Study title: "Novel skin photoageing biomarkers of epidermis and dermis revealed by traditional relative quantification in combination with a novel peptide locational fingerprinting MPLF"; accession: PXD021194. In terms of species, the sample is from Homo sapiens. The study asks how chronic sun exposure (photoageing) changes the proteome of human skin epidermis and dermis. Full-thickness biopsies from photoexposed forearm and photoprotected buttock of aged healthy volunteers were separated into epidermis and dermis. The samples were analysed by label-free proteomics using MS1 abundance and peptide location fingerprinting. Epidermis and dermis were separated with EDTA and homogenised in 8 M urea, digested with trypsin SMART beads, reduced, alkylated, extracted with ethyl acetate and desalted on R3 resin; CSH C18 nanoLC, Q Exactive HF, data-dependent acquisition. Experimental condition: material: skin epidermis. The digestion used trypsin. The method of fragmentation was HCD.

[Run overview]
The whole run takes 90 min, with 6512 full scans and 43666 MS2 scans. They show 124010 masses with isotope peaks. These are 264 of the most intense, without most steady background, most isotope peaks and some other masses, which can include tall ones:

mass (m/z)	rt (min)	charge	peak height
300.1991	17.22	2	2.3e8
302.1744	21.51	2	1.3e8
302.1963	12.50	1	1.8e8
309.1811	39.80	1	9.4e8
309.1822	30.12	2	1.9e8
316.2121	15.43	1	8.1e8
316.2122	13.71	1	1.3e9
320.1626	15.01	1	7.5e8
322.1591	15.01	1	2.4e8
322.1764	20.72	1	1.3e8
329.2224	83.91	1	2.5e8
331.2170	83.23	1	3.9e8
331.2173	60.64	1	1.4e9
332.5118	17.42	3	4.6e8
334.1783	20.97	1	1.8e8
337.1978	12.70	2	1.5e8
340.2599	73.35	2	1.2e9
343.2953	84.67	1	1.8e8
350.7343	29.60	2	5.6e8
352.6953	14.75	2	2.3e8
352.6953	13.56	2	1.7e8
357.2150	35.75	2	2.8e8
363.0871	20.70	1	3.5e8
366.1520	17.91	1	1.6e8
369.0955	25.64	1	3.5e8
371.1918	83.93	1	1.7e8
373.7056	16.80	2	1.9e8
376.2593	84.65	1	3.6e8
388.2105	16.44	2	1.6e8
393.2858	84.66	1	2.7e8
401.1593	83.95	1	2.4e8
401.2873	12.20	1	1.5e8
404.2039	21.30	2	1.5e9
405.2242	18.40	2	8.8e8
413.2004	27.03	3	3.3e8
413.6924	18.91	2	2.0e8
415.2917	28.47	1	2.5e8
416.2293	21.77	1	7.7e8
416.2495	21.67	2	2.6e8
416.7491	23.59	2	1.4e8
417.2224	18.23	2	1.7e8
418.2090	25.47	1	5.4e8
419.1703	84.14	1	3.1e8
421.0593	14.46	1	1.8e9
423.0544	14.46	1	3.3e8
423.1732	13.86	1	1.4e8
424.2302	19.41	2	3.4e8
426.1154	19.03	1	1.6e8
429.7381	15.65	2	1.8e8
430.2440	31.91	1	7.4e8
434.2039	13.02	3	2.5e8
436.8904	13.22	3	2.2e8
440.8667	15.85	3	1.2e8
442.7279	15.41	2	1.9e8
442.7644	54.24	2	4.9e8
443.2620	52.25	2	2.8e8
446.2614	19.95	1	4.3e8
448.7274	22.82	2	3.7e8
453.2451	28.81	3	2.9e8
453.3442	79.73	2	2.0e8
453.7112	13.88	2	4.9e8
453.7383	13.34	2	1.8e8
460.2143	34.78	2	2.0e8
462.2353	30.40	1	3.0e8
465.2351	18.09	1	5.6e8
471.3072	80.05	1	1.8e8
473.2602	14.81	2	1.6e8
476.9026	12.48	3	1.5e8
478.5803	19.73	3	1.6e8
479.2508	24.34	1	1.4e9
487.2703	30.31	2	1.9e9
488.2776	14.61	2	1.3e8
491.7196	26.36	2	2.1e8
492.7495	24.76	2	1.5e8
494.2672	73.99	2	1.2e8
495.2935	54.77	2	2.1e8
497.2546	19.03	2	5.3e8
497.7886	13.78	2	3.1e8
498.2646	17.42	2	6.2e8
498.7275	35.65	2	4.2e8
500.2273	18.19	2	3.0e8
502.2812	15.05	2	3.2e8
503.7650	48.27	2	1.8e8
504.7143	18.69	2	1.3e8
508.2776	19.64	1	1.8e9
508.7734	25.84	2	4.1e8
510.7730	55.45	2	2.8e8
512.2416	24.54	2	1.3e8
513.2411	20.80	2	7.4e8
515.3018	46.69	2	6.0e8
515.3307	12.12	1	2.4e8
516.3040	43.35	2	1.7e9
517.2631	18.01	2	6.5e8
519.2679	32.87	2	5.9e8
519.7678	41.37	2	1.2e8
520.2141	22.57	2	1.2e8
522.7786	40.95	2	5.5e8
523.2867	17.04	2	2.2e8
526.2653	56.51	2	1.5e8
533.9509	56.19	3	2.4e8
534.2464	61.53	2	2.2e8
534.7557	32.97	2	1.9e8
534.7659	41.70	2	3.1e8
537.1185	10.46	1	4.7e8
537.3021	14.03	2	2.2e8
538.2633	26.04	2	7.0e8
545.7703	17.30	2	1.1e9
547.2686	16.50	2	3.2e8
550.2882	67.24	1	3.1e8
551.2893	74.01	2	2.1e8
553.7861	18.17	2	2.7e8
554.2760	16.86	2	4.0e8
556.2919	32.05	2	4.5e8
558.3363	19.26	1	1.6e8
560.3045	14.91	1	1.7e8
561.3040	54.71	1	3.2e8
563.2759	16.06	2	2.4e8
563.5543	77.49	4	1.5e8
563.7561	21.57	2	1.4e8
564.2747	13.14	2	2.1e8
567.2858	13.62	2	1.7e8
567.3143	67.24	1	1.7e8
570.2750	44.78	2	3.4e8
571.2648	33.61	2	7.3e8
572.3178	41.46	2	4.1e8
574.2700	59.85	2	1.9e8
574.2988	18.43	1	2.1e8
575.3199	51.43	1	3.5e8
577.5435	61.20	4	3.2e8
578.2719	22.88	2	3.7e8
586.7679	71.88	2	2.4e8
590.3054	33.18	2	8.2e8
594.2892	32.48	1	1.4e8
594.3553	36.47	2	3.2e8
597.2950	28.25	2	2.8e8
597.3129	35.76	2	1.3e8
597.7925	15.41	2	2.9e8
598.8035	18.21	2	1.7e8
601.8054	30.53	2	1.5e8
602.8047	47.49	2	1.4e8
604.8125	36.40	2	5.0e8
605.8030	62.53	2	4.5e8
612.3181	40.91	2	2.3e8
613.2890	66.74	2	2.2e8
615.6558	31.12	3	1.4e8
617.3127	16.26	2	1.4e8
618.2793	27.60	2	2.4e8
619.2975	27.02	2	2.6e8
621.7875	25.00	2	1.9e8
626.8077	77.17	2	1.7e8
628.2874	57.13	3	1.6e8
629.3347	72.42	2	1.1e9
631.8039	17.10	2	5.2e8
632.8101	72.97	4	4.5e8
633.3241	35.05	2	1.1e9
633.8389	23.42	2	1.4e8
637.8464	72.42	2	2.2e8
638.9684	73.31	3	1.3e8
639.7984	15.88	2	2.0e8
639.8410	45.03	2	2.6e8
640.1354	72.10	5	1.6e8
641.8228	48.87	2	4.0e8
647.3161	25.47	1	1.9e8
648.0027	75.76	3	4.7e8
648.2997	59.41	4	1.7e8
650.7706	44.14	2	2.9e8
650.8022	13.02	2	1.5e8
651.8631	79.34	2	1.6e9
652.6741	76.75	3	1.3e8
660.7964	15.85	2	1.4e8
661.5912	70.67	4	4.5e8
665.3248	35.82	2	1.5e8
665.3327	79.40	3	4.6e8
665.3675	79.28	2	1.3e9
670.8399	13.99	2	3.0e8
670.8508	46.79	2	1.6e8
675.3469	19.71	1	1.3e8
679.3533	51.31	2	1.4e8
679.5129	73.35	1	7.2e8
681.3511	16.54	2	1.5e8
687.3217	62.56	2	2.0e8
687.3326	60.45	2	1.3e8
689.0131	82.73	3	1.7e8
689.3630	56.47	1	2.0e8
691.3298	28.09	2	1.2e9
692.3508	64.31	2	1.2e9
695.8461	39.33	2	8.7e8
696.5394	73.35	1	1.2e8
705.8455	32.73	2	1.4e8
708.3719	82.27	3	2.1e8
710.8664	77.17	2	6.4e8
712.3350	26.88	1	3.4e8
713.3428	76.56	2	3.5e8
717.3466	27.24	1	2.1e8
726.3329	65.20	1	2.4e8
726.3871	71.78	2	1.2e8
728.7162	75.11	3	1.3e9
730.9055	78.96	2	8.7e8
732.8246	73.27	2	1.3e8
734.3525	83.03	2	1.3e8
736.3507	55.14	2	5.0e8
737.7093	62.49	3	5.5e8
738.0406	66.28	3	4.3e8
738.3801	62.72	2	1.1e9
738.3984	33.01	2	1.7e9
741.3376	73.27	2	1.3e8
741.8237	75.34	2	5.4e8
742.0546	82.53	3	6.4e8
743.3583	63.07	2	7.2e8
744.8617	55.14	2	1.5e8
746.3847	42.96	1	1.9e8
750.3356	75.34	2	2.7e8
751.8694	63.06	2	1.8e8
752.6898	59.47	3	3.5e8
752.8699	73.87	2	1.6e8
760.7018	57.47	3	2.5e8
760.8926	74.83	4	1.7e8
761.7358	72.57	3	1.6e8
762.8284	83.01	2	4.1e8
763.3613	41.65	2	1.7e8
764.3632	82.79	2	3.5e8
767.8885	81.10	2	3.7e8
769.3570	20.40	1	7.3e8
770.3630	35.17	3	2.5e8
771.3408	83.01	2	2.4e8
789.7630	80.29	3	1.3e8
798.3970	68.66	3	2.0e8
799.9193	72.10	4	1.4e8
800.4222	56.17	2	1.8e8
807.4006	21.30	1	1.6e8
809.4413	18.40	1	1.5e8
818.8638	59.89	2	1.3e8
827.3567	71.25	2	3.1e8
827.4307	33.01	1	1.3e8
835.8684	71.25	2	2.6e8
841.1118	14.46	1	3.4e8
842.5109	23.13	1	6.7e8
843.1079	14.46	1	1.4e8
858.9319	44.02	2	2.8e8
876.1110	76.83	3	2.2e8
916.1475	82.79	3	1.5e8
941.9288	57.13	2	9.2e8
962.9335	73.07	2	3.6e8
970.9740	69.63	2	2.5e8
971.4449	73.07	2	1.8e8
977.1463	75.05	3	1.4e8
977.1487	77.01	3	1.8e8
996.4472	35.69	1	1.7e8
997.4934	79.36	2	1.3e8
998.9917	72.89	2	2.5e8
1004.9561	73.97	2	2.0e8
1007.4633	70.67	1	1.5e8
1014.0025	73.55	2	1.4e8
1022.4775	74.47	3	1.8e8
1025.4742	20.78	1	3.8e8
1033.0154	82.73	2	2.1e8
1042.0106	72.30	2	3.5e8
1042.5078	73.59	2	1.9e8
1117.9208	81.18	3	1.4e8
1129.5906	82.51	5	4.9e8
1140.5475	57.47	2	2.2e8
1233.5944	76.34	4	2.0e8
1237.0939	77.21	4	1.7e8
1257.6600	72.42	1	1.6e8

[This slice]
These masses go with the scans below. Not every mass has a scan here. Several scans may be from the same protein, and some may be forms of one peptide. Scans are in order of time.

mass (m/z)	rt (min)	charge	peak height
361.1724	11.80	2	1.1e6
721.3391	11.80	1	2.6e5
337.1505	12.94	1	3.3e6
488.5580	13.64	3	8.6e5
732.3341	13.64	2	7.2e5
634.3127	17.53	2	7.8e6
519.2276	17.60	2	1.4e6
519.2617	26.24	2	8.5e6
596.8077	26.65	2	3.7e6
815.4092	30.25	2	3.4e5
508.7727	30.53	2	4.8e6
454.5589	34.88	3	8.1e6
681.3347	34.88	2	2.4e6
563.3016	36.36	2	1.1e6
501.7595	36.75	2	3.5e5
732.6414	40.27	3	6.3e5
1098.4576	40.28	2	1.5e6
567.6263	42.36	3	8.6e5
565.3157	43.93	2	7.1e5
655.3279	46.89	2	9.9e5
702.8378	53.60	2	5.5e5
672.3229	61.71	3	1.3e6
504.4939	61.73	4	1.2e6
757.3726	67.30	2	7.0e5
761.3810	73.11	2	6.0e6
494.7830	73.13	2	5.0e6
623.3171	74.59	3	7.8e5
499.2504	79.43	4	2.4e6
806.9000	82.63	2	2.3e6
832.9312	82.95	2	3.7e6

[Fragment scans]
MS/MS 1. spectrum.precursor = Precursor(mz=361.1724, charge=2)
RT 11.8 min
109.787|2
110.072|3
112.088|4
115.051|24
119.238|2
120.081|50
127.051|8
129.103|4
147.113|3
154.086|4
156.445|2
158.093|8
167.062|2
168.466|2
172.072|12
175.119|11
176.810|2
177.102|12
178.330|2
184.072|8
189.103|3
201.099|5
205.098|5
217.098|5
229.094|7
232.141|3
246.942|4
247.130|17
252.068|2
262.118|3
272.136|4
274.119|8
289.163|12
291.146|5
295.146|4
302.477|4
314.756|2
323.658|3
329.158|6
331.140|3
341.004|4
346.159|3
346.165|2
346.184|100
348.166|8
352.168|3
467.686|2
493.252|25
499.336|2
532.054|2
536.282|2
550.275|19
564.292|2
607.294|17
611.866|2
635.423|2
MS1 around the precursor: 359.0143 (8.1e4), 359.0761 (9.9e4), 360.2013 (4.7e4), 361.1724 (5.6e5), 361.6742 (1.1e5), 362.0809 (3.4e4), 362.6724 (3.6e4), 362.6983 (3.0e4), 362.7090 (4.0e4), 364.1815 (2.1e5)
Proposed peptide: [+43.0058]-AGGFGGGR
Match confidence: fairly high
Protein: Keratin, type II cytoskeletal 3 (KRT3, P12035) (or a close relative)
Annotated peaks: 112.088 immonium R-NH3, 115.051 b(1), 120.081 immonium F, 158.093 y(1)-NH3, 172.072 b(2), 175.119 y(1), 177.102 internal GF-CO, 201.099 a(3), 205.098 internal GF, 229.094 b(3), 232.141 y(2), 247.130 y(5)^2, 262.118 internal GGF, 272.136 y(3)-NH3, 289.163 y(3), 329.158 y(4)-NH3, 346.184 y(4), 352.168 parent-H2O^2, 493.252 y(5), 550.275 y(6), 607.294 y(7)

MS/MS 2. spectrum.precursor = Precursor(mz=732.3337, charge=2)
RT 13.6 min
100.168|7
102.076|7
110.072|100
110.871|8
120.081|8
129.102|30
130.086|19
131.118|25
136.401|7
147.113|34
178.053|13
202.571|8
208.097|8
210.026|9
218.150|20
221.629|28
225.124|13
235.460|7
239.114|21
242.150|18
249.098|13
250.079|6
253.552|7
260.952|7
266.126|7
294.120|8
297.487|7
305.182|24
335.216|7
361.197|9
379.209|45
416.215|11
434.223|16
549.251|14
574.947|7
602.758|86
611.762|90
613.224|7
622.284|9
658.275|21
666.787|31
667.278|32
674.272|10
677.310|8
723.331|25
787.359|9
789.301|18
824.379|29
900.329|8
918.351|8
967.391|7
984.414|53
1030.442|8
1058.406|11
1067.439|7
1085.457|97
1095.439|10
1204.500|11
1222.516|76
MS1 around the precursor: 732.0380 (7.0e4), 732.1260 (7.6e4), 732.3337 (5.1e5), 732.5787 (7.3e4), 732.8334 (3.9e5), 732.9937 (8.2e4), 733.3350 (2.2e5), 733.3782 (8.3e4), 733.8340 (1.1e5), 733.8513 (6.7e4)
Proposed peptide: IQHTC[+57.0215]FQDESAK
Match confidence: high
Protein: Plakophilin-1 (PKP1, Q13835)
Annotated peaks: 110.072 immonium H, 120.081 immonium F, 129.102 y(1)-H2O, 130.086 y(1)-NH3, 147.113 y(1), 218.150 y(2), 225.124 b(2)-NH3, 239.114 internal HT, 242.150 b(2), 266.126 internal QH, 305.182 y(3), 361.197 b(3)-H2O, 379.209 b(3), 416.215 y(4)-H2O, 434.223 y(4), 549.251 y(5), 602.758 y(10)-H2O^2, 611.762 y(10)^2, 666.787 y(11)-H2O^2, 667.278 y(11)-NH3^2, 677.310 y(6), 723.331 parent-H2O^2, 787.359 b(6), 824.379 y(7), 967.391 y(8)-NH3, 984.414 y(8), 1030.442 b(8), 1067.439 y(9)-H2O, 1085.457 y(9), 1204.500 y(10)-H2O, 1222.516 y(10)

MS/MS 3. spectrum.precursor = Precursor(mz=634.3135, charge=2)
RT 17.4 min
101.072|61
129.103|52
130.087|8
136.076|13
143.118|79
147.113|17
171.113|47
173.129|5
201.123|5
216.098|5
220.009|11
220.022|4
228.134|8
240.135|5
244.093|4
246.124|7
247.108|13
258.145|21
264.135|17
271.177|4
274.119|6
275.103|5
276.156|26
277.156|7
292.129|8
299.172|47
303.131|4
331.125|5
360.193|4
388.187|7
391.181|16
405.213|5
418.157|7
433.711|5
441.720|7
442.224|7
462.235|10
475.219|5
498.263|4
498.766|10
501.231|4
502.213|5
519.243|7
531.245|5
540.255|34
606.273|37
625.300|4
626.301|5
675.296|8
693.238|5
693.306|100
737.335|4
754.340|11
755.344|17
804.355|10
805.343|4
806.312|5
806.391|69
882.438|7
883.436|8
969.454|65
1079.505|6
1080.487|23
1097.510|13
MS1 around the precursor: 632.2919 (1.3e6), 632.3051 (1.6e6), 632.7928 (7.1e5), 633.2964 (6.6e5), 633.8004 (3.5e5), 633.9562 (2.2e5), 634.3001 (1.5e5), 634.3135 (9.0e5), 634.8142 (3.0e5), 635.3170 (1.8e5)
Proposed peptide: AVQYLSSQDEK
Match confidence: high
Protein: Plakophilin-1 (PKP1, Q13835)
Annotated peaks: 101.072 immonium Q, 129.103 y(1)-H2O, 130.087 y(1)-NH3, 136.076 immonium Y, 143.118 a(2), 147.113 y(1), 171.113 b(2), 173.129 internal LS-CO, 201.123 internal LS, 216.098 internal SQ, 228.134 internal VQ, 244.093 internal QD, 258.145 y(2)-H2O, 264.135 internal QY-CO, 271.177 a(3), 276.156 y(2), 277.156 internal YL, 292.129 internal QY, 299.172 b(3), 303.131 internal SSQ, 331.125 internal SQD, 391.181 y(3), 405.213 internal QYL, 418.157 internal SSQD, 462.235 b(4), 501.231 y(4)-H2O, 502.213 y(4)-NH3, 519.243 y(4), 540.255 y(9)-H2O^2, 606.273 y(5), 675.296 y(6)-H2O, 693.306 y(6), 806.391 y(7), 969.454 y(8), 1079.505 y(9)-H2O, 1080.487 y(9)-NH3, 1097.510 y(9)

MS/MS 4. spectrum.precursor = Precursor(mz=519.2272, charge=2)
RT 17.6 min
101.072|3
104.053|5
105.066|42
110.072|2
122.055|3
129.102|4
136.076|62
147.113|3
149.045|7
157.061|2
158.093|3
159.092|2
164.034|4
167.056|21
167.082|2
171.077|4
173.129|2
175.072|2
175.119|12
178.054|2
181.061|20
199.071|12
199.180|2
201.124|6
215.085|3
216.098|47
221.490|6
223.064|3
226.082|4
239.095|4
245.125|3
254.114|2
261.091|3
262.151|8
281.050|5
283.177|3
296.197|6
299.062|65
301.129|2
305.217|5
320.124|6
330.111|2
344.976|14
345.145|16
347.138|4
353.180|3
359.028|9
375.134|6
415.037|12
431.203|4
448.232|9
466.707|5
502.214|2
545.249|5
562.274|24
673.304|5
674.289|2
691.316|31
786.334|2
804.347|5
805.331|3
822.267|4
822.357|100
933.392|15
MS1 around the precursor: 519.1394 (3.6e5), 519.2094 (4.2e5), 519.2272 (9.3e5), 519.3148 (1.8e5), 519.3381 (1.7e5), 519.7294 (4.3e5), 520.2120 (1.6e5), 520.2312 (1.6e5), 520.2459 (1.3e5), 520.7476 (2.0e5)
Proposed peptide: SQMENWSR
Match confidence: high
Protein: Plakophilin-1 (PKP1, Q13835)
Annotated peaks: 101.072 immonium Q, 104.053 immonium M, 158.093 y(1)-NH3, 159.092 immonium W, 175.119 y(1), 199.071 b(2)-NH3, 216.098 b(2), 245.125 y(2)-NH3, 261.091 internal ME, 262.151 y(2), 301.129 internal NW, 330.111 b(3)-NH3, 347.138 b(3), 375.134 internal MEN, 431.203 y(3)-NH3, 448.232 y(3), 466.707 y(7)-H2O^2, 545.249 y(4)-NH3, 562.274 y(4), 673.304 y(5)-H2O, 674.289 y(5)-NH3, 691.316 y(5), 804.347 y(6)-H2O, 805.331 y(6)-NH3, 822.357 y(6), 933.392 y(7)-NH3

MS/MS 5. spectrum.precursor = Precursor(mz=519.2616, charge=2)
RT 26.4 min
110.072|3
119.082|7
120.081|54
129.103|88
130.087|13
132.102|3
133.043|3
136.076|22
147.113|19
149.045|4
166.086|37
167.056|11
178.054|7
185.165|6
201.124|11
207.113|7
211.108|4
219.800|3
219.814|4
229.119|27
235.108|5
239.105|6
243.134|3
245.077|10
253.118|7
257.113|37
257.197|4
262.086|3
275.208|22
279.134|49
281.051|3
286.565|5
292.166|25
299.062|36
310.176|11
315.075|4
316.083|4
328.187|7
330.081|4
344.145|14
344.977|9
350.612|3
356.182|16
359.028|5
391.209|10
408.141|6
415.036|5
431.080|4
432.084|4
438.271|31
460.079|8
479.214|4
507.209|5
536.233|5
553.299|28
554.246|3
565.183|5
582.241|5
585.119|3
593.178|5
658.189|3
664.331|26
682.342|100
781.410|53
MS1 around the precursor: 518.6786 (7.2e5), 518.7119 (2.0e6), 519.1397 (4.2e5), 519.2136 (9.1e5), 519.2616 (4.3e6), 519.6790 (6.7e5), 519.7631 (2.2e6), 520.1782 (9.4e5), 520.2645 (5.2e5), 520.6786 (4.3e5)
Proposed peptide: [+27.9949]-EVVEDYKK
Match confidence: medium
Protein: Keratin, type II cytoskeletal 73 (KRT73, Q86Y46) (or a close relative), if the peptide is right
Annotated peaks: 129.103 y(1)-H2O, 130.087 y(1)-NH3, 136.076 immonium Y, 147.113 y(1), 229.119 a(2), 239.105 b(2)-H2O, 245.077 internal ED, 257.113 b(2), 257.197 y(2)-H2O, 275.208 y(2), 292.166 internal YK, 328.187 a(3), 344.145 internal VED, 356.182 b(3), 391.209 y(6)^2, 408.141 internal EDY, 438.271 y(3), 507.209 internal VEDY, 536.233 internal EDYK, 553.299 y(4), 582.241 b(5)-H2O, 664.331 y(5)-H2O, 682.342 y(5), 781.410 y(6)

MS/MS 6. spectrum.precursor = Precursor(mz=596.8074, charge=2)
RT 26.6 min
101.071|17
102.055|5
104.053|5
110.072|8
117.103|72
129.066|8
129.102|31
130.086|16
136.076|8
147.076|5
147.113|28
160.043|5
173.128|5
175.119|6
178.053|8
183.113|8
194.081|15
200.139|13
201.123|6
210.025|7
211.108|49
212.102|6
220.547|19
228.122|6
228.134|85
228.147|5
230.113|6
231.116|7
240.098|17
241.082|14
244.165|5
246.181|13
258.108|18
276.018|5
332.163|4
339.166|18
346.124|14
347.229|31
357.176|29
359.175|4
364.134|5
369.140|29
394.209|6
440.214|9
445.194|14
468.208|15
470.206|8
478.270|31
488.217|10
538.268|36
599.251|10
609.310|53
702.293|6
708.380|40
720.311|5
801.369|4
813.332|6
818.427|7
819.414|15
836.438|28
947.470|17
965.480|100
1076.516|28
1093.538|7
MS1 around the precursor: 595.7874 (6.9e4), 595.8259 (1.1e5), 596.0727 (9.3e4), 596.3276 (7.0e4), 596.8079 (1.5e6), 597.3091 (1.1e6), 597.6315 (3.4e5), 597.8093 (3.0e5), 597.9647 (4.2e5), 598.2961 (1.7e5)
Proposed peptide: VQEQVMMTVK
Match confidence: high
Protein: Plakophilin-1 (PKP1, Q13835)
Annotated peaks: 101.071 immonium Q, 102.055 immonium E, 104.053 immonium M, 129.102 y(1)-H2O, 130.086 y(1)-NH3, 147.113 y(1), 173.128 internal TV-CO, 183.113 internal TV-H2O, 200.139 a(2), 201.123 internal TV, 211.108 b(2)-NH3, 228.134 b(2), 230.113 internal QE-CO, 231.116 internal VM, 240.098 internal QE-H2O, 246.181 y(2), 258.108 internal QE, 332.163 internal MTV, 339.166 b(3)-H2O, 346.124 internal MMT-H2O, 347.229 y(3), 357.176 b(3), 359.175 internal QVM, 364.134 internal MMT, 468.208 b(4)-NH3, 478.270 y(4), 488.217 internal EQVM, 538.268 y(9)-H2O^2, 609.310 y(5), 708.380 y(6), 818.427 y(7)-H2O, 819.414 y(7)-NH3, 836.438 y(7), 947.470 y(8)-H2O, 965.480 y(8), 1076.516 y(9)-NH3, 1093.538 y(9)

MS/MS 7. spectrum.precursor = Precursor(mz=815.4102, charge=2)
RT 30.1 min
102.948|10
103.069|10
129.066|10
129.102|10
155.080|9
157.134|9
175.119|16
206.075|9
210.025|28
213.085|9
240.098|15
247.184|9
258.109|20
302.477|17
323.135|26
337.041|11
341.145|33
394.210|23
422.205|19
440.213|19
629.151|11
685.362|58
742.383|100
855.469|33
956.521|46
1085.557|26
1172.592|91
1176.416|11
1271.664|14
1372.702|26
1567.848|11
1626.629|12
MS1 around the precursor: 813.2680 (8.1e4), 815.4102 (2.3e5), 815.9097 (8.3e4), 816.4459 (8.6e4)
Proposed peptide: EQTVSETLGPGGEAVR
Match confidence: high
Protein: Protein FAM83H (FAM83H, Q6ZRV2)
Annotated peaks: 155.080 internal GP, 175.119 y(1), 240.098 b(2)-H2O, 258.109 b(2), 341.145 b(3)-H2O, 440.213 b(4)-H2O, 685.362 y(7), 742.383 y(8), 855.469 y(9), 956.521 y(10), 1085.557 y(11), 1172.592 y(12), 1271.664 y(13), 1372.702 y(14)

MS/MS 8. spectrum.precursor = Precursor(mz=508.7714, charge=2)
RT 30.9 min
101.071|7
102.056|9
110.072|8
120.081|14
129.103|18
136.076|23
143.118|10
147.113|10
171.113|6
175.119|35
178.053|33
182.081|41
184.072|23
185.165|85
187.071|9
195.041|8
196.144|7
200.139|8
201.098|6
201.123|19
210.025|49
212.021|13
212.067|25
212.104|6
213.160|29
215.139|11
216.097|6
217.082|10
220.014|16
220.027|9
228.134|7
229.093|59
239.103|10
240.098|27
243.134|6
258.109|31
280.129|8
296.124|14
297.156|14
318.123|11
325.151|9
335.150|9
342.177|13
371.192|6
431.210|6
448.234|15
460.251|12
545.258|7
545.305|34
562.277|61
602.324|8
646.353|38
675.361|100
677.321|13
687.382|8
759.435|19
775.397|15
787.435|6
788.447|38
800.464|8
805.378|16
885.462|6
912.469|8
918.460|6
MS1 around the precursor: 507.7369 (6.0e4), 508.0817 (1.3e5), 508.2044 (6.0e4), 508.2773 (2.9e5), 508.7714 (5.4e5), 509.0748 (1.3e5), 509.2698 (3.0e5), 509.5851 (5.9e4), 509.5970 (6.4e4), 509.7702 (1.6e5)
Proposed peptide: NNIINLC[+57.0215]R
Match confidence: high
Protein: Plakophilin-1 (PKP1, Q13835)
Annotated peaks: 175.119 y(1), 201.098 a(2), 212.067 b(2)-NH3, 229.093 b(2), 318.123 y(2)-NH3, 325.151 b(3)-NH3, 335.150 y(2), 342.177 b(3), 431.210 y(3)-NH3, 448.234 y(3), 562.277 y(4), 675.361 y(5), 788.447 y(6), 885.462 y(7)-NH3

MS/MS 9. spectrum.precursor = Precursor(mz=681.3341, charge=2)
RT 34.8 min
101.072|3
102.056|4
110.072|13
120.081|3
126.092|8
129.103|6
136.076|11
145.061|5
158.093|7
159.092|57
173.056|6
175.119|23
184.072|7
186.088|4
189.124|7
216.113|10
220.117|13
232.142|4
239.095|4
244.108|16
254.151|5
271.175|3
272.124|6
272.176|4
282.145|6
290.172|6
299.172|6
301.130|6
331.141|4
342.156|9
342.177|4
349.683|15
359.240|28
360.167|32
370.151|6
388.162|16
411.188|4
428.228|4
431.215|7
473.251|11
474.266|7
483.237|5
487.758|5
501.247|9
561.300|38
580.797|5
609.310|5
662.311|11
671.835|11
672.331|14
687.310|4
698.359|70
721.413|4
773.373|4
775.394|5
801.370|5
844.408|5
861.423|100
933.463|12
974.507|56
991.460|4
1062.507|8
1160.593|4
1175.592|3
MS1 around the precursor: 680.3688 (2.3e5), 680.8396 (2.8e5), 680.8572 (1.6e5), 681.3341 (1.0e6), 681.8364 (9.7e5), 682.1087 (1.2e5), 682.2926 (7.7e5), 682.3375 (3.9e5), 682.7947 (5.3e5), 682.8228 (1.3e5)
Proposed peptide: GSGWLYHSDAIR
Match confidence: high
Protein: Plakophilin-1 (PKP1, Q13835)
Annotated peaks: 110.072 immonium H, 136.076 immonium Y, 145.061 b(2), 158.093 y(1)-NH3, 159.092 immonium W, 175.119 y(1), 184.072 b(3)-H2O, 216.113 internal GW-CO, 244.108 internal GW, 271.175 y(2)-NH3, 301.130 internal YH, 331.141 internal SGW, 349.683 y(6)^2, 359.240 y(3), 360.167 a(4), 370.151 b(4)-H2O, 388.162 b(4), 431.215 y(7)^2, 473.251 a(5), 474.266 y(4), 483.237 b(5)-H2O, 487.758 y(8)^2, 501.247 b(5), 561.300 y(5), 580.797 y(9)^2, 609.310 y(10)^2, 672.331 parent-H2O^2, 698.359 y(6), 773.373 a(7), 801.370 b(7), 861.423 y(7), 974.507 y(8), 1160.593 y(9)

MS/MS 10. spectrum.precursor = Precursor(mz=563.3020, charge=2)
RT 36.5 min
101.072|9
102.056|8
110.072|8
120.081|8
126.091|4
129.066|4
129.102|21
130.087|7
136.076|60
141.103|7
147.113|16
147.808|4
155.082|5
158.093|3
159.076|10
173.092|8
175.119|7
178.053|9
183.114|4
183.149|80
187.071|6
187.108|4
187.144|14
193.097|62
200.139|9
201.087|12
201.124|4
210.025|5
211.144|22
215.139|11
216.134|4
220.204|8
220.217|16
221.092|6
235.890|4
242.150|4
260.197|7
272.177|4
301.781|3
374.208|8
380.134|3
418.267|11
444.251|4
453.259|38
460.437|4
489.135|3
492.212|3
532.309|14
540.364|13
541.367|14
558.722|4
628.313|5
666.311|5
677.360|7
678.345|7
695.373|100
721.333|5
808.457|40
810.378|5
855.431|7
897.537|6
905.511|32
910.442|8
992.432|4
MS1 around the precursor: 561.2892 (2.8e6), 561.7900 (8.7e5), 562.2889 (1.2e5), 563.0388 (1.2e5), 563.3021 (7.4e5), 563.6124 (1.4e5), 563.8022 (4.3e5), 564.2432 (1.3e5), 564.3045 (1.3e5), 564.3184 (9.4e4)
Proposed peptide: GYPIYNGTLK
Match confidence: high
Protein: Plakophilin-1 (PKP1, Q13835)
Annotated peaks: 129.102 y(1)-H2O, 130.087 y(1)-NH3, 136.076 immonium Y, 147.113 y(1), 159.076 internal GT, 183.149 internal PI-CO, 187.144 internal TL-CO, 193.097 a(2), 211.144 internal PI, 215.139 internal TL, 221.092 b(2), 260.197 y(2), 374.208 internal YPI, 418.267 y(4), 444.251 y(8)-H2O^2, 453.259 y(8)^2, 532.309 y(5), 677.360 y(6)-H2O, 678.345 y(6)-NH3, 695.373 y(6), 808.457 y(7), 905.511 y(8)

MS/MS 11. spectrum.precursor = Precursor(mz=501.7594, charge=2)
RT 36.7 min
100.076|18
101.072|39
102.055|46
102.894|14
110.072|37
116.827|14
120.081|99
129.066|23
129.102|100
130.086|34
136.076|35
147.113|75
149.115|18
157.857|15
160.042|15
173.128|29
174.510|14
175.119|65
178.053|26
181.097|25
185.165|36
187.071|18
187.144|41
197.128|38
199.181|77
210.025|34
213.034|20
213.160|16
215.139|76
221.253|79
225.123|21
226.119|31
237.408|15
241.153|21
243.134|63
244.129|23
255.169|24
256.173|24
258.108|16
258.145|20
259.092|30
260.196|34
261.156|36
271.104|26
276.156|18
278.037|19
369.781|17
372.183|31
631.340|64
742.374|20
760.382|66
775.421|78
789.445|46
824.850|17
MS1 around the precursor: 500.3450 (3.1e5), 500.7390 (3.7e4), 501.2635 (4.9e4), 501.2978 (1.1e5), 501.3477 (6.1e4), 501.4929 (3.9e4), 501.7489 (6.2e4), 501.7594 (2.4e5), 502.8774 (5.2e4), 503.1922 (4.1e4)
Proposed peptide: [+27.9949]-TIEELQNK
Match confidence: medium
Protein: Keratin, type I cytoskeletal 17 (KRT17, Q04695) (or a close relative), if the peptide is right
Annotated peaks: 101.072 immonium Q, 102.055 a(1), 129.102 y(1)-H2O, 130.086 y(1)-NH3, 147.113 y(1), 215.139 a(2), 225.123 b(2)-H2O, 243.134 b(2), 244.129 y(2)-NH3, 261.156 y(2), 372.183 b(3), 631.340 y(5), 742.374 b(6), 760.382 y(6)

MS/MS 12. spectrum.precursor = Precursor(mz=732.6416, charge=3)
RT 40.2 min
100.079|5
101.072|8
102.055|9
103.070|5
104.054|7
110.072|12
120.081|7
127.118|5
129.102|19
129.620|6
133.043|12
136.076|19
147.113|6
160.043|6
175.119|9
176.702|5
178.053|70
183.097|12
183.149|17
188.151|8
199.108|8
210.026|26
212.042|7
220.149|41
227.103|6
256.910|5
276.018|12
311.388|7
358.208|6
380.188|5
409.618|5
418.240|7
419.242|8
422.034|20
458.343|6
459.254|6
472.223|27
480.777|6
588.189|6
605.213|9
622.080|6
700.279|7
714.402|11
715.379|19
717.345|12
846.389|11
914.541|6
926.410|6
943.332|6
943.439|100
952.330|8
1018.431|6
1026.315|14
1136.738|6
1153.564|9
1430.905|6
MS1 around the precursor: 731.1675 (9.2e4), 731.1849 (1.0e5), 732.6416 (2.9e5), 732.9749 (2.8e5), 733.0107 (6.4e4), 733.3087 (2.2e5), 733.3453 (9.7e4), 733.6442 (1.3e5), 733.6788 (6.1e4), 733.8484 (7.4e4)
Proposed peptide: MMNNNYDC[+57.0215]PLPEEETNPK
Match confidence: fairly high
Protein: Plakophilin-1 (PKP1, Q13835)
Annotated peaks: 102.055 immonium E, 104.054 immonium M, 129.102 y(1)-H2O, 133.043 immonium C(cam), 136.076 immonium Y, 147.113 y(1), 358.208 y(3), 459.254 y(4), 472.223 y(8)^2, 588.189 b(5)-NH3, 605.213 b(5), 700.279 internal PEEETN, 717.345 y(6), 846.389 y(7), 926.410 y(8)-NH3, 943.439 y(8), 1026.315 b(8)-NH3, 1153.564 y(10)

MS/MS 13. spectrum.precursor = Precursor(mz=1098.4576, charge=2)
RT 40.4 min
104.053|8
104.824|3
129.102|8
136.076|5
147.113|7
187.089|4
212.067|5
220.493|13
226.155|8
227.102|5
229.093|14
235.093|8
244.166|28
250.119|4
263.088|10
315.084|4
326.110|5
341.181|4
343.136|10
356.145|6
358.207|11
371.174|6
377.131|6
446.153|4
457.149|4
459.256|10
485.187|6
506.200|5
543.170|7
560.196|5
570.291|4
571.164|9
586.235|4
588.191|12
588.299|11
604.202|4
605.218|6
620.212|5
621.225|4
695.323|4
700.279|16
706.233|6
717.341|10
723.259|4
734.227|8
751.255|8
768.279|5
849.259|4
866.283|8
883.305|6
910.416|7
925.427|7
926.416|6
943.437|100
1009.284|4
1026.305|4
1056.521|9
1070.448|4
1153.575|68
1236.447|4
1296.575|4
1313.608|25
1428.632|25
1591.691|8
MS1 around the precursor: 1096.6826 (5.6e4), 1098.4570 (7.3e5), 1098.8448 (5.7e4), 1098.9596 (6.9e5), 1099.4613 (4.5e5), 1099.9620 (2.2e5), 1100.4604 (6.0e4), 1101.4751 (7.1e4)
Same neutral mass as scan 12, at another charge and at about the same time. Shared peaks include scan 12's b(5), y(1), y(3), y(4), y(6), y(8) and y(10).
Proposed peptide: MMNNNYDC[+57.0215]PLPEEETNPK
Match confidence: high
Protein: Plakophilin-1 (PKP1, Q13835)
Annotated peaks: 104.053 immonium M, 129.102 y(1)-H2O, 136.076 immonium Y, 147.113 y(1), 226.155 y(2)-H2O, 227.102 internal PE, 229.093 internal NN, 235.093 a(2), 244.166 y(2), 263.088 b(2), 341.181 y(3)-NH3, 343.136 internal NNN, 356.145 internal PEE, 358.207 y(3), 371.174 internal C[+57.0215]PL, 377.131 b(3), 459.256 y(4), 485.187 internal PEEE, 506.200 internal NNNY, 570.291 y(5)-H2O, 586.235 internal PEEET, 588.191 b(5)-NH3, 588.299 y(5), 605.218 b(5), 695.323 internal PLPEEE, 700.279 internal PEEETN, 717.341 y(6), 751.255 b(6)-NH3, 768.279 b(6), 866.283 b(7)-NH3, 883.305 b(7), 925.427 y(8)-H2O, 926.416 y(8)-NH3, 943.437 y(8), 1026.305 b(8)-NH3, 1056.521 y(9), 1153.575 y(10), 1236.447 b(10)-NH3, 1296.575 y(11)-NH3, 1313.608 y(11), 1428.632 y(12), 1591.691 y(13)

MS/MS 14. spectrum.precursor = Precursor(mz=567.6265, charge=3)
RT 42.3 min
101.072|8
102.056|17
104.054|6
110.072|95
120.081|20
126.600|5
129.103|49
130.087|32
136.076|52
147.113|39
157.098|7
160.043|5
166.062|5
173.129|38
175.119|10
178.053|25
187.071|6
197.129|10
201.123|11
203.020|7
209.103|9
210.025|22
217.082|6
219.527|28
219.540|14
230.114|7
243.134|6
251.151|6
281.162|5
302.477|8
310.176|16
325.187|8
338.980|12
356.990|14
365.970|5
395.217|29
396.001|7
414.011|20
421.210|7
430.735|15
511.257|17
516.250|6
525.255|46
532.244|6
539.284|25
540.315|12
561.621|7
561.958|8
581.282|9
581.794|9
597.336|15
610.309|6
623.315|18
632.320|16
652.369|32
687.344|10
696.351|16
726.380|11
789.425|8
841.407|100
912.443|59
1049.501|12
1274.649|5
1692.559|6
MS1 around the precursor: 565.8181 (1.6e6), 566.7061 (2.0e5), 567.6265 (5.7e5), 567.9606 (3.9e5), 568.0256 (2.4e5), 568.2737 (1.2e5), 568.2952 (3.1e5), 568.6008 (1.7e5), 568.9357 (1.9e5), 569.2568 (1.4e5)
Proposed peptide: [+27.9949]-RLLEGEDAHLTQYK
Match confidence: medium
Protein: Keratin, type I cytoskeletal 17 (KRT17, Q04695) (or a close relative), if the peptide is right
Annotated peaks: 101.072 immonium Q, 102.056 immonium E, 110.072 immonium H, 129.103 y(1)-H2O, 130.087 y(1)-NH3, 136.076 immonium Y, 147.113 y(1), 187.071 internal EG, 209.103 internal AH, 230.114 internal TQ, 243.134 internal LE, 251.151 internal HL, 281.162 b(2)-NH3, 310.176 y(2), 395.217 y(6)^2, 421.210 b(7)^2, 430.735 y(7)^2, 516.250 b(9)-H2O^2, 525.255 b(9)^2, 539.284 y(4), 540.315 b(4), 561.621 parent-H2O^3, 561.958 parent-H2O^3+i, 581.282 y(10)^2, 581.794 b(10)^2, 597.336 b(5), 623.315 b(11)-H2O^2, 632.320 b(11)^2, 652.369 y(5), 687.344 b(12)-H2O^2, 696.351 b(12)^2, 726.380 b(6), 789.425 y(6), 841.407 b(7), 912.443 b(8), 1049.501 b(9)

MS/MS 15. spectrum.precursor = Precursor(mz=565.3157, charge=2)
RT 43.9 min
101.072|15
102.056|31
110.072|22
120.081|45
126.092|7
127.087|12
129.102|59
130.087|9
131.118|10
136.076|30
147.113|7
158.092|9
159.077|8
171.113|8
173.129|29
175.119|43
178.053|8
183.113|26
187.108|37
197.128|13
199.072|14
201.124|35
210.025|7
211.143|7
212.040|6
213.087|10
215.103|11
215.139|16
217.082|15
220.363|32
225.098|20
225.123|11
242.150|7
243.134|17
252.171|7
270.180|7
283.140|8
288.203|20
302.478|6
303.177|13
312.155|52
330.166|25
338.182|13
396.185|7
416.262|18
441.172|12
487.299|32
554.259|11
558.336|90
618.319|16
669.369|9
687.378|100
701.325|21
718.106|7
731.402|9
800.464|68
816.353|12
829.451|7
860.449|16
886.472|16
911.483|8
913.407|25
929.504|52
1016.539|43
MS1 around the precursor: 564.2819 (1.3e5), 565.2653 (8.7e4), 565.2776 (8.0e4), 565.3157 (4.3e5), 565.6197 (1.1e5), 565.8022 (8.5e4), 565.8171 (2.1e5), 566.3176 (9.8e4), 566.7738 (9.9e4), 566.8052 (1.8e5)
Proposed peptide: LSELEAALQR
Match confidence: high
Protein: Keratin, type II cytoskeletal 8 (KRT8, P05787) (or a close relative)
Annotated peaks: 101.072 immonium Q, 102.056 immonium E, 158.092 y(1)-NH3, 173.129 a(2), 175.119 y(1), 183.113 b(2)-H2O, 199.072 internal SE-H2O, 201.124 b(2), 215.139 internal EL-CO, 217.082 internal SE, 225.123 internal EL-H2O, 242.150 internal LQ, 243.134 internal EL, 303.177 y(2), 312.155 b(3)-H2O, 330.166 b(3), 416.262 y(3), 487.299 y(4), 558.336 y(5), 669.369 y(6)-H2O, 687.378 y(6), 800.464 y(7), 929.504 y(8), 1016.539 y(9)

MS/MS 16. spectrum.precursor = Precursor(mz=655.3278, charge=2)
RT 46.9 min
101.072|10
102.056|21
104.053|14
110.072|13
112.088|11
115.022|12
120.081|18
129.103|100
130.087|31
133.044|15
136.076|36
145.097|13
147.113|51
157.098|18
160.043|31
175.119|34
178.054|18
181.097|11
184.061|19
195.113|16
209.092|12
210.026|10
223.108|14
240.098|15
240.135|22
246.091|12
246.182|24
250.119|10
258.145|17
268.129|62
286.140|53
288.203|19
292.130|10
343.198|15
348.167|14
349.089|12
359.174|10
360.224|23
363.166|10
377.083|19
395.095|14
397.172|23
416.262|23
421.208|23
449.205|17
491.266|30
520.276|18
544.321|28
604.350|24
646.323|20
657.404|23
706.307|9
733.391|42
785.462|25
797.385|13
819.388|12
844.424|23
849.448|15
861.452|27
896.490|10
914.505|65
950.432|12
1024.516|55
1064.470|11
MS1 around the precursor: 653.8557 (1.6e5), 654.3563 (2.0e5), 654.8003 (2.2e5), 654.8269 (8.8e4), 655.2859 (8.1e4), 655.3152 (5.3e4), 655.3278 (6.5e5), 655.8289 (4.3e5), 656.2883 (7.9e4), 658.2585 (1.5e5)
Proposed peptide: REYQELMNVK
Match confidence: fairly high
Protein: Keratin, type II cytoskeletal 8 (KRT8, P05787) (or a close relative)
Annotated peaks: 101.072 immonium Q, 102.056 immonium E, 104.053 immonium M, 112.088 immonium R-NH3, 129.103 y(1)-H2O, 130.087 y(1)-NH3, 136.076 immonium Y, 147.113 y(1), 246.182 y(2), 343.198 y(3)-NH3, 359.174 internal LMN, 360.224 y(3), 491.266 y(4), 604.350 y(5), 646.323 parent-H2O^2, 706.307 b(5), 733.391 y(6), 844.424 y(7)-NH3, 861.452 y(7), 950.432 b(7), 1024.516 y(8), 1064.470 b(8)

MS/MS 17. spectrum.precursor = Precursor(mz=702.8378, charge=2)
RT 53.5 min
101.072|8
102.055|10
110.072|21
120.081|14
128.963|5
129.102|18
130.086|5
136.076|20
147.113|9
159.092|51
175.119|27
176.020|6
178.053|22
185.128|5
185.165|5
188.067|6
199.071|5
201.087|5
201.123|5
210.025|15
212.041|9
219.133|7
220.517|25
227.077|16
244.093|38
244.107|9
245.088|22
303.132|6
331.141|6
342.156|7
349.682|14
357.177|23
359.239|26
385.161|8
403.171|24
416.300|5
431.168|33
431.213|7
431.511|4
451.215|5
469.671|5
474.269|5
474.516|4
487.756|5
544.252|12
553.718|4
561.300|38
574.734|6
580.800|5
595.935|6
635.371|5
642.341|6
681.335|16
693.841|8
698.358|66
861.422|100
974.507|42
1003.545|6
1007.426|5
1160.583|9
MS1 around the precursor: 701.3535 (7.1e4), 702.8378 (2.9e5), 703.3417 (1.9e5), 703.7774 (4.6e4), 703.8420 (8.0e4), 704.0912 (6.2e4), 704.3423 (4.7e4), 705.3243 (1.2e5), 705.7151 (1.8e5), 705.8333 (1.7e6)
Compared with scan 9, this peptide measures about 43.01 Da heavier. Shared peaks include that scan's y(6), y(6)^2, y(7), y(7)^2, y(8), y(8)^2, y(9) and y(9)^2. Shifted by that mass: scan 9's b(2) to 188.067, b(4) to 431.168, b(5) to 544.252.
Proposed peptide: [+43.0058]-GSGWLYHSDAIR
Match confidence: fairly high
Protein: Plakophilin-1 (PKP1, Q13835)
Annotated peaks: 110.072 immonium H, 136.076 immonium Y, 159.092 immonium W, 175.119 y(1), 185.128 internal AI, 188.067 b(2), 227.077 b(3)-H2O, 244.107 internal GW, 245.088 b(3), 331.141 internal SGW, 349.682 y(6)^2, 359.239 y(3), 403.171 a(4), 431.168 b(4), 431.213 y(7)^2, 474.269 y(4), 487.756 y(8)^2, 544.252 b(5), 561.300 y(5), 580.800 y(9)^2, 681.335 y(6)-NH3, 698.358 y(6), 861.422 y(7), 974.507 y(8), 1160.583 y(9)

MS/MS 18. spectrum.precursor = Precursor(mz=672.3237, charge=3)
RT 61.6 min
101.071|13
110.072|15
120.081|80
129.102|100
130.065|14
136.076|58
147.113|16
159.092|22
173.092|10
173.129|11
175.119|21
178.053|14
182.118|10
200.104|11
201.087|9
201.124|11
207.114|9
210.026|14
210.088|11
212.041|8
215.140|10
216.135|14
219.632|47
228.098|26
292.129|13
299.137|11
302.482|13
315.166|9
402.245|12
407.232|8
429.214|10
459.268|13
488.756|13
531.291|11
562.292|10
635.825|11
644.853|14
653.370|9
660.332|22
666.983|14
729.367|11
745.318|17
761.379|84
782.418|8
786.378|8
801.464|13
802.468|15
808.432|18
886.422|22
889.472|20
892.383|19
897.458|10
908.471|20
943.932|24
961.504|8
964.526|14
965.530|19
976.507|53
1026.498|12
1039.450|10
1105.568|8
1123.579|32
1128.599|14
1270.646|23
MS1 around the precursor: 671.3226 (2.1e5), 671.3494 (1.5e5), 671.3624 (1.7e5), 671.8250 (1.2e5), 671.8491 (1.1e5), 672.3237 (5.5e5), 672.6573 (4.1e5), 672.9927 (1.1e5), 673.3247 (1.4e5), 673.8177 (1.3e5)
Proposed peptide: KDAEDWFFSKTEELNR
Match confidence: high
Protein: Keratin, type I cytoskeletal 17 (KRT17, Q04695) (or a close relative)
Annotated peaks: 120.081 immonium F, 159.092 immonium W, 173.092 internal AE-CO, 175.119 y(1), 201.087 internal AE, 216.135 a(2), 315.166 b(3), 402.245 y(3), 488.756 y(8)^2, 531.291 y(4), 562.292 y(9)^2, 635.825 y(10)^2, 660.332 y(5), 745.318 b(6), 761.379 y(6), 786.378 y(12)^2, 886.422 y(14)^2, 889.472 y(7), 892.383 b(7), 943.932 y(15)^2, 976.507 y(8), 1039.450 b(8), 1105.568 y(9)-H2O, 1123.579 y(9), 1270.646 y(10)

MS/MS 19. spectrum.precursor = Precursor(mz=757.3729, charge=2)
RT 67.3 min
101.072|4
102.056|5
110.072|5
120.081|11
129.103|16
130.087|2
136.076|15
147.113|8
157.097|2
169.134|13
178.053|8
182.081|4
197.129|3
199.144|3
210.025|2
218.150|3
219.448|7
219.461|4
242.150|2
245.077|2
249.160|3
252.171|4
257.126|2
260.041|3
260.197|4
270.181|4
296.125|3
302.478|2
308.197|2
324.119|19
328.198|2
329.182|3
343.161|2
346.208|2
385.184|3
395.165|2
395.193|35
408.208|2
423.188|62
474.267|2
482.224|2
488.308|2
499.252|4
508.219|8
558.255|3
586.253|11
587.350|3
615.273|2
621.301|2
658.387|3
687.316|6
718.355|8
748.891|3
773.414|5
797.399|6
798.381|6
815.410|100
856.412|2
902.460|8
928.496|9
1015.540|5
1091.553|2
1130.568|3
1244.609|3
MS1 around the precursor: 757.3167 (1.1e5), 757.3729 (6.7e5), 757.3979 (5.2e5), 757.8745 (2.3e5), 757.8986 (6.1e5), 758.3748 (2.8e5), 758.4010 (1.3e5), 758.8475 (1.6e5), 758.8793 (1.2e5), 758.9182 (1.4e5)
Proposed peptide: [-17.0265]-QDPVYIPPISC[+57.0215]NK
Match confidence: high
Protein: Plakophilin-1 (PKP1, Q13835)
Annotated peaks: 101.072 immonium Q, 129.103 y(1)-H2O, 130.087 y(1)-NH3, 136.076 immonium Y, 147.113 y(1), 169.134 internal PV-CO, 197.129 internal PV, 296.125 a(3), 308.197 internal IPP, 324.119 b(3), 395.193 a(4), 408.208 y(7)^2, 423.188 b(4), 508.219 y(4), 558.255 a(5), 586.253 b(5), 621.301 y(5), 718.355 y(6), 797.399 y(7)-H2O, 798.381 y(7)-NH3, 815.410 y(7), 928.496 y(8), 1091.553 y(9)

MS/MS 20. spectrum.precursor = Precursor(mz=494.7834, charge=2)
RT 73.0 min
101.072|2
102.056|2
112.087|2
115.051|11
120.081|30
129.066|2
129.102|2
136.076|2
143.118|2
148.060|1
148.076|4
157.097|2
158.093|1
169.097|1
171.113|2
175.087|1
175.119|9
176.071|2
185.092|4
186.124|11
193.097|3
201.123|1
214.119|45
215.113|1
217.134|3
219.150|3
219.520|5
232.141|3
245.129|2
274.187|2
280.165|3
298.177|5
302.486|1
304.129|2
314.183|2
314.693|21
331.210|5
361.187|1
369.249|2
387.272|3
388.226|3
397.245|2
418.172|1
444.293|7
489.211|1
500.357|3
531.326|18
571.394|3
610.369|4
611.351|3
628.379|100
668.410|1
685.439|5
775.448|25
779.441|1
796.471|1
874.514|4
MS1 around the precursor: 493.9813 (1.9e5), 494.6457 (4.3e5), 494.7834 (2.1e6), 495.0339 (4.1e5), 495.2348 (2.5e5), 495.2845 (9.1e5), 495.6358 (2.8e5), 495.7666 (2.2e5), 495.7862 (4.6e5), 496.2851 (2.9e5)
Proposed peptide: NVFPRS[+27.9949]LK
Match confidence: low
Other possibilities: NVFPRSLK[+27.9949] - very low
The doubt is over which residue is modified.
Protein: HEAT repeat-containing protein 5B (HEATR5B, Q9P2D3)
Annotated peaks (best match): 112.087 immonium R-NH3, 120.081 immonium F, 129.102 y(1)-H2O, 186.124 a(2), 214.119 b(2), 217.134 internal FP-CO, 245.129 internal FP, 314.693 y(5)^2, 361.187 b(3), 388.226 y(6)^2, 531.326 y(4), 610.369 y(5)-H2O, 611.351 y(5)-NH3, 628.379 y(5), 775.448 y(6), 874.514 y(7)

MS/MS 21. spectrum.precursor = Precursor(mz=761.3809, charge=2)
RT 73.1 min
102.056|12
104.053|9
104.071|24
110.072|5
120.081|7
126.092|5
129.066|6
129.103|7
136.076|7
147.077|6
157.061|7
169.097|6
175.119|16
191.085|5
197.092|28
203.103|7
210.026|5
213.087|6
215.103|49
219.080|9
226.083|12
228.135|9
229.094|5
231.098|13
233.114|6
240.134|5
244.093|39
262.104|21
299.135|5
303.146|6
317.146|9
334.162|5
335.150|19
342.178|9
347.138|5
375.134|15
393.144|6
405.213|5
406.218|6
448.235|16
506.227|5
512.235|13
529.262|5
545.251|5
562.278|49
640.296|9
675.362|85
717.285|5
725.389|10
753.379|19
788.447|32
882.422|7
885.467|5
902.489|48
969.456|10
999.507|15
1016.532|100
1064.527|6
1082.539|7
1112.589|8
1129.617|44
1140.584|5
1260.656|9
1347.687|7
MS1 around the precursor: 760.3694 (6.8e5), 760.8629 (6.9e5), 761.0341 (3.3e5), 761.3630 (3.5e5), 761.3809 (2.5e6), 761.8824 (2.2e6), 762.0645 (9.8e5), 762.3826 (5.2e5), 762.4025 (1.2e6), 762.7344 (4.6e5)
Compared with scan 8, the neutral mass is about 505.22 Da heavier. Shared peaks include that scan's y(1), y(2), y(3), y(4), y(5) and y(6).
Proposed peptide: SSSMLNNIINLC[+57.0215]R
Match confidence: high
Protein: Plakophilin-1 (PKP1, Q13835)
Annotated peaks: 104.053 immonium M, 147.077 a(2), 157.061 b(2)-H2O, 175.119 y(1), 191.085 internal SM-CO, 219.080 internal SM, 228.135 internal LN, 229.094 internal NN, 244.093 b(3)-H2O, 262.104 b(3), 335.150 y(2), 342.178 internal LNN, 375.134 b(4)-H2O, 393.144 b(4), 448.235 y(3), 506.227 b(5), 545.251 y(4)-NH3, 562.278 y(4), 675.362 y(5), 717.285 b(7)-NH3, 788.447 y(6), 885.467 y(7)-NH3, 902.489 y(7), 999.507 y(8)-NH3, 1016.532 y(8), 1112.589 y(9)-NH3, 1129.617 y(9), 1260.656 y(10), 1347.687 y(11)

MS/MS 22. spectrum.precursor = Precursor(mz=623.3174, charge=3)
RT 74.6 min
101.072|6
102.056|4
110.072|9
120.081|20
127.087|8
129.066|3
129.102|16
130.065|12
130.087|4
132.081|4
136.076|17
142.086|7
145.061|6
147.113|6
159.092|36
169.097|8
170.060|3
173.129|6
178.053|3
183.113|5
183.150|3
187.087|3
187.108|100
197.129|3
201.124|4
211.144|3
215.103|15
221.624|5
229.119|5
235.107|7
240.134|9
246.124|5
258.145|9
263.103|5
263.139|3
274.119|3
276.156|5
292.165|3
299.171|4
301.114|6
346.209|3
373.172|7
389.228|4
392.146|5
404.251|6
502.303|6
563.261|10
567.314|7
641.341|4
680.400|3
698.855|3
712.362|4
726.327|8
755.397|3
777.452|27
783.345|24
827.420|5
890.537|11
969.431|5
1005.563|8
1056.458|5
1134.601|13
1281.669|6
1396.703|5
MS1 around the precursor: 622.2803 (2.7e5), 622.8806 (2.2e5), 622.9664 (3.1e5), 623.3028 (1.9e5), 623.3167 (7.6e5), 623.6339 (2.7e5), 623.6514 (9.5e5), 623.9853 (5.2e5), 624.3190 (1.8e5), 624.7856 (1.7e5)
Proposed peptide: DVGSLDFEDLPLYKEK
Match confidence: high
Protein: Lysophospholipase D GDPD3 (GDPD3, Q7L5L3)
Annotated peaks: 102.056 immonium E, 120.081 immonium F, 129.102 y(1)-H2O, 130.087 y(1)-NH3, 136.076 immonium Y, 145.061 internal GS, 147.113 y(1), 173.129 internal SL-CO, 183.113 internal SL-H2O, 183.150 internal LP-CO, 187.108 a(2), 201.124 internal SL, 211.144 internal LP, 215.103 b(2), 229.119 internal LD, 235.107 internal DF-CO, 258.145 y(2)-H2O, 263.103 internal DF, 276.156 y(2), 292.165 internal YK, 373.172 internal GSLD, 389.228 y(6)^2, 392.146 internal DFE, 404.251 y(3), 502.303 internal PLYK, 567.314 y(4), 641.341 y(10)^2, 680.400 y(5), 698.855 y(11)^2, 755.397 y(12)^2, 777.452 y(6), 827.420 y(14)^2, 890.537 y(7), 1005.563 y(8), 1134.601 y(9), 1281.669 y(10), 1396.703 y(11)

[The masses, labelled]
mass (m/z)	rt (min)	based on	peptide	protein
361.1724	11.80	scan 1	[+43.0058]-AGGFGGGR	KRT3 (or a close relative)
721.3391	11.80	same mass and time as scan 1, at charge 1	[+43.0058]-AGGFGGGR	KRT3 (or a close relative)
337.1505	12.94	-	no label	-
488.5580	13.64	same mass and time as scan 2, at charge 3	IQHTC[+57.0215]FQDESAK	PKP1
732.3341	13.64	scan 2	IQHTC[+57.0215]FQDESAK	PKP1
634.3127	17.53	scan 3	AVQYLSSQDEK	PKP1
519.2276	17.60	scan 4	SQMENWSR	PKP1
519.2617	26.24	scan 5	[+27.9949]-EVVEDYKK (uncertain)	KRT73 (or a close relative), if the peptide is right
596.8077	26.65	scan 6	VQEQVMMTVK	PKP1
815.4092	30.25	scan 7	EQTVSETLGPGGEAVR	FAM83H
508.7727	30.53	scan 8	NNIINLC[+57.0215]R	PKP1
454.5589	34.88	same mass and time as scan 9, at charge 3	GSGWLYHSDAIR	PKP1
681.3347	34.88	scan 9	GSGWLYHSDAIR	PKP1
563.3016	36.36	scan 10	GYPIYNGTLK	PKP1
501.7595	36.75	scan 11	[+27.9949]-TIEELQNK (uncertain)	KRT17 (or a close relative), if the peptide is right
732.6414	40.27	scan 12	MMNNNYDC[+57.0215]PLPEEETNPK	PKP1
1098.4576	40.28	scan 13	MMNNNYDC[+57.0215]PLPEEETNPK	PKP1
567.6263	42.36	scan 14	[+27.9949]-RLLEGEDAHLTQYK (uncertain)	KRT17 (or a close relative), if the peptide is right
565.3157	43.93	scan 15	LSELEAALQR	KRT8 (or a close relative)
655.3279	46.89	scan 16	REYQELMNVK	KRT8 (or a close relative)
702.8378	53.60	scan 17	[+43.0058]-GSGWLYHSDAIR	PKP1
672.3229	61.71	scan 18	KDAEDWFFSKTEELNR	KRT17 (or a close relative)
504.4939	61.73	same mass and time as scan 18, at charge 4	KDAEDWFFSKTEELNR	KRT17 (or a close relative)
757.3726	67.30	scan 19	[-17.0265]-QDPVYIPPISC[+57.0215]NK	PKP1
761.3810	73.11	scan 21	SSSMLNNIINLC[+57.0215]R	PKP1
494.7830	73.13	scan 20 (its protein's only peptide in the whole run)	NVFPRS[+27.9949]LK (site uncertain)	HEATR5B (rests on one peptide)
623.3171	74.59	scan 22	DVGSLDFEDLPLYKEK	GDPD3
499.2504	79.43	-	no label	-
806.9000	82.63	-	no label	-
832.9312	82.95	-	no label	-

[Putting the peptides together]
- Scans 2, 3, 4, 6, 8, 9, 10, 12, 13, 17, 19 and 21: 10 peptides of Plakophilin-1 (PKP1, Q13835). These scans cover residues 41-50, 100-109, 121-128, 210-222, 250-260, 269-280, 521-550 and 681-693 of its 747 residues.
- Scans 15 and 16: 2 peptides of Keratin, type II cytoskeletal 8 (KRT8, P05787). These scans cover residues 353-362 and 372-381 of its 483 residues.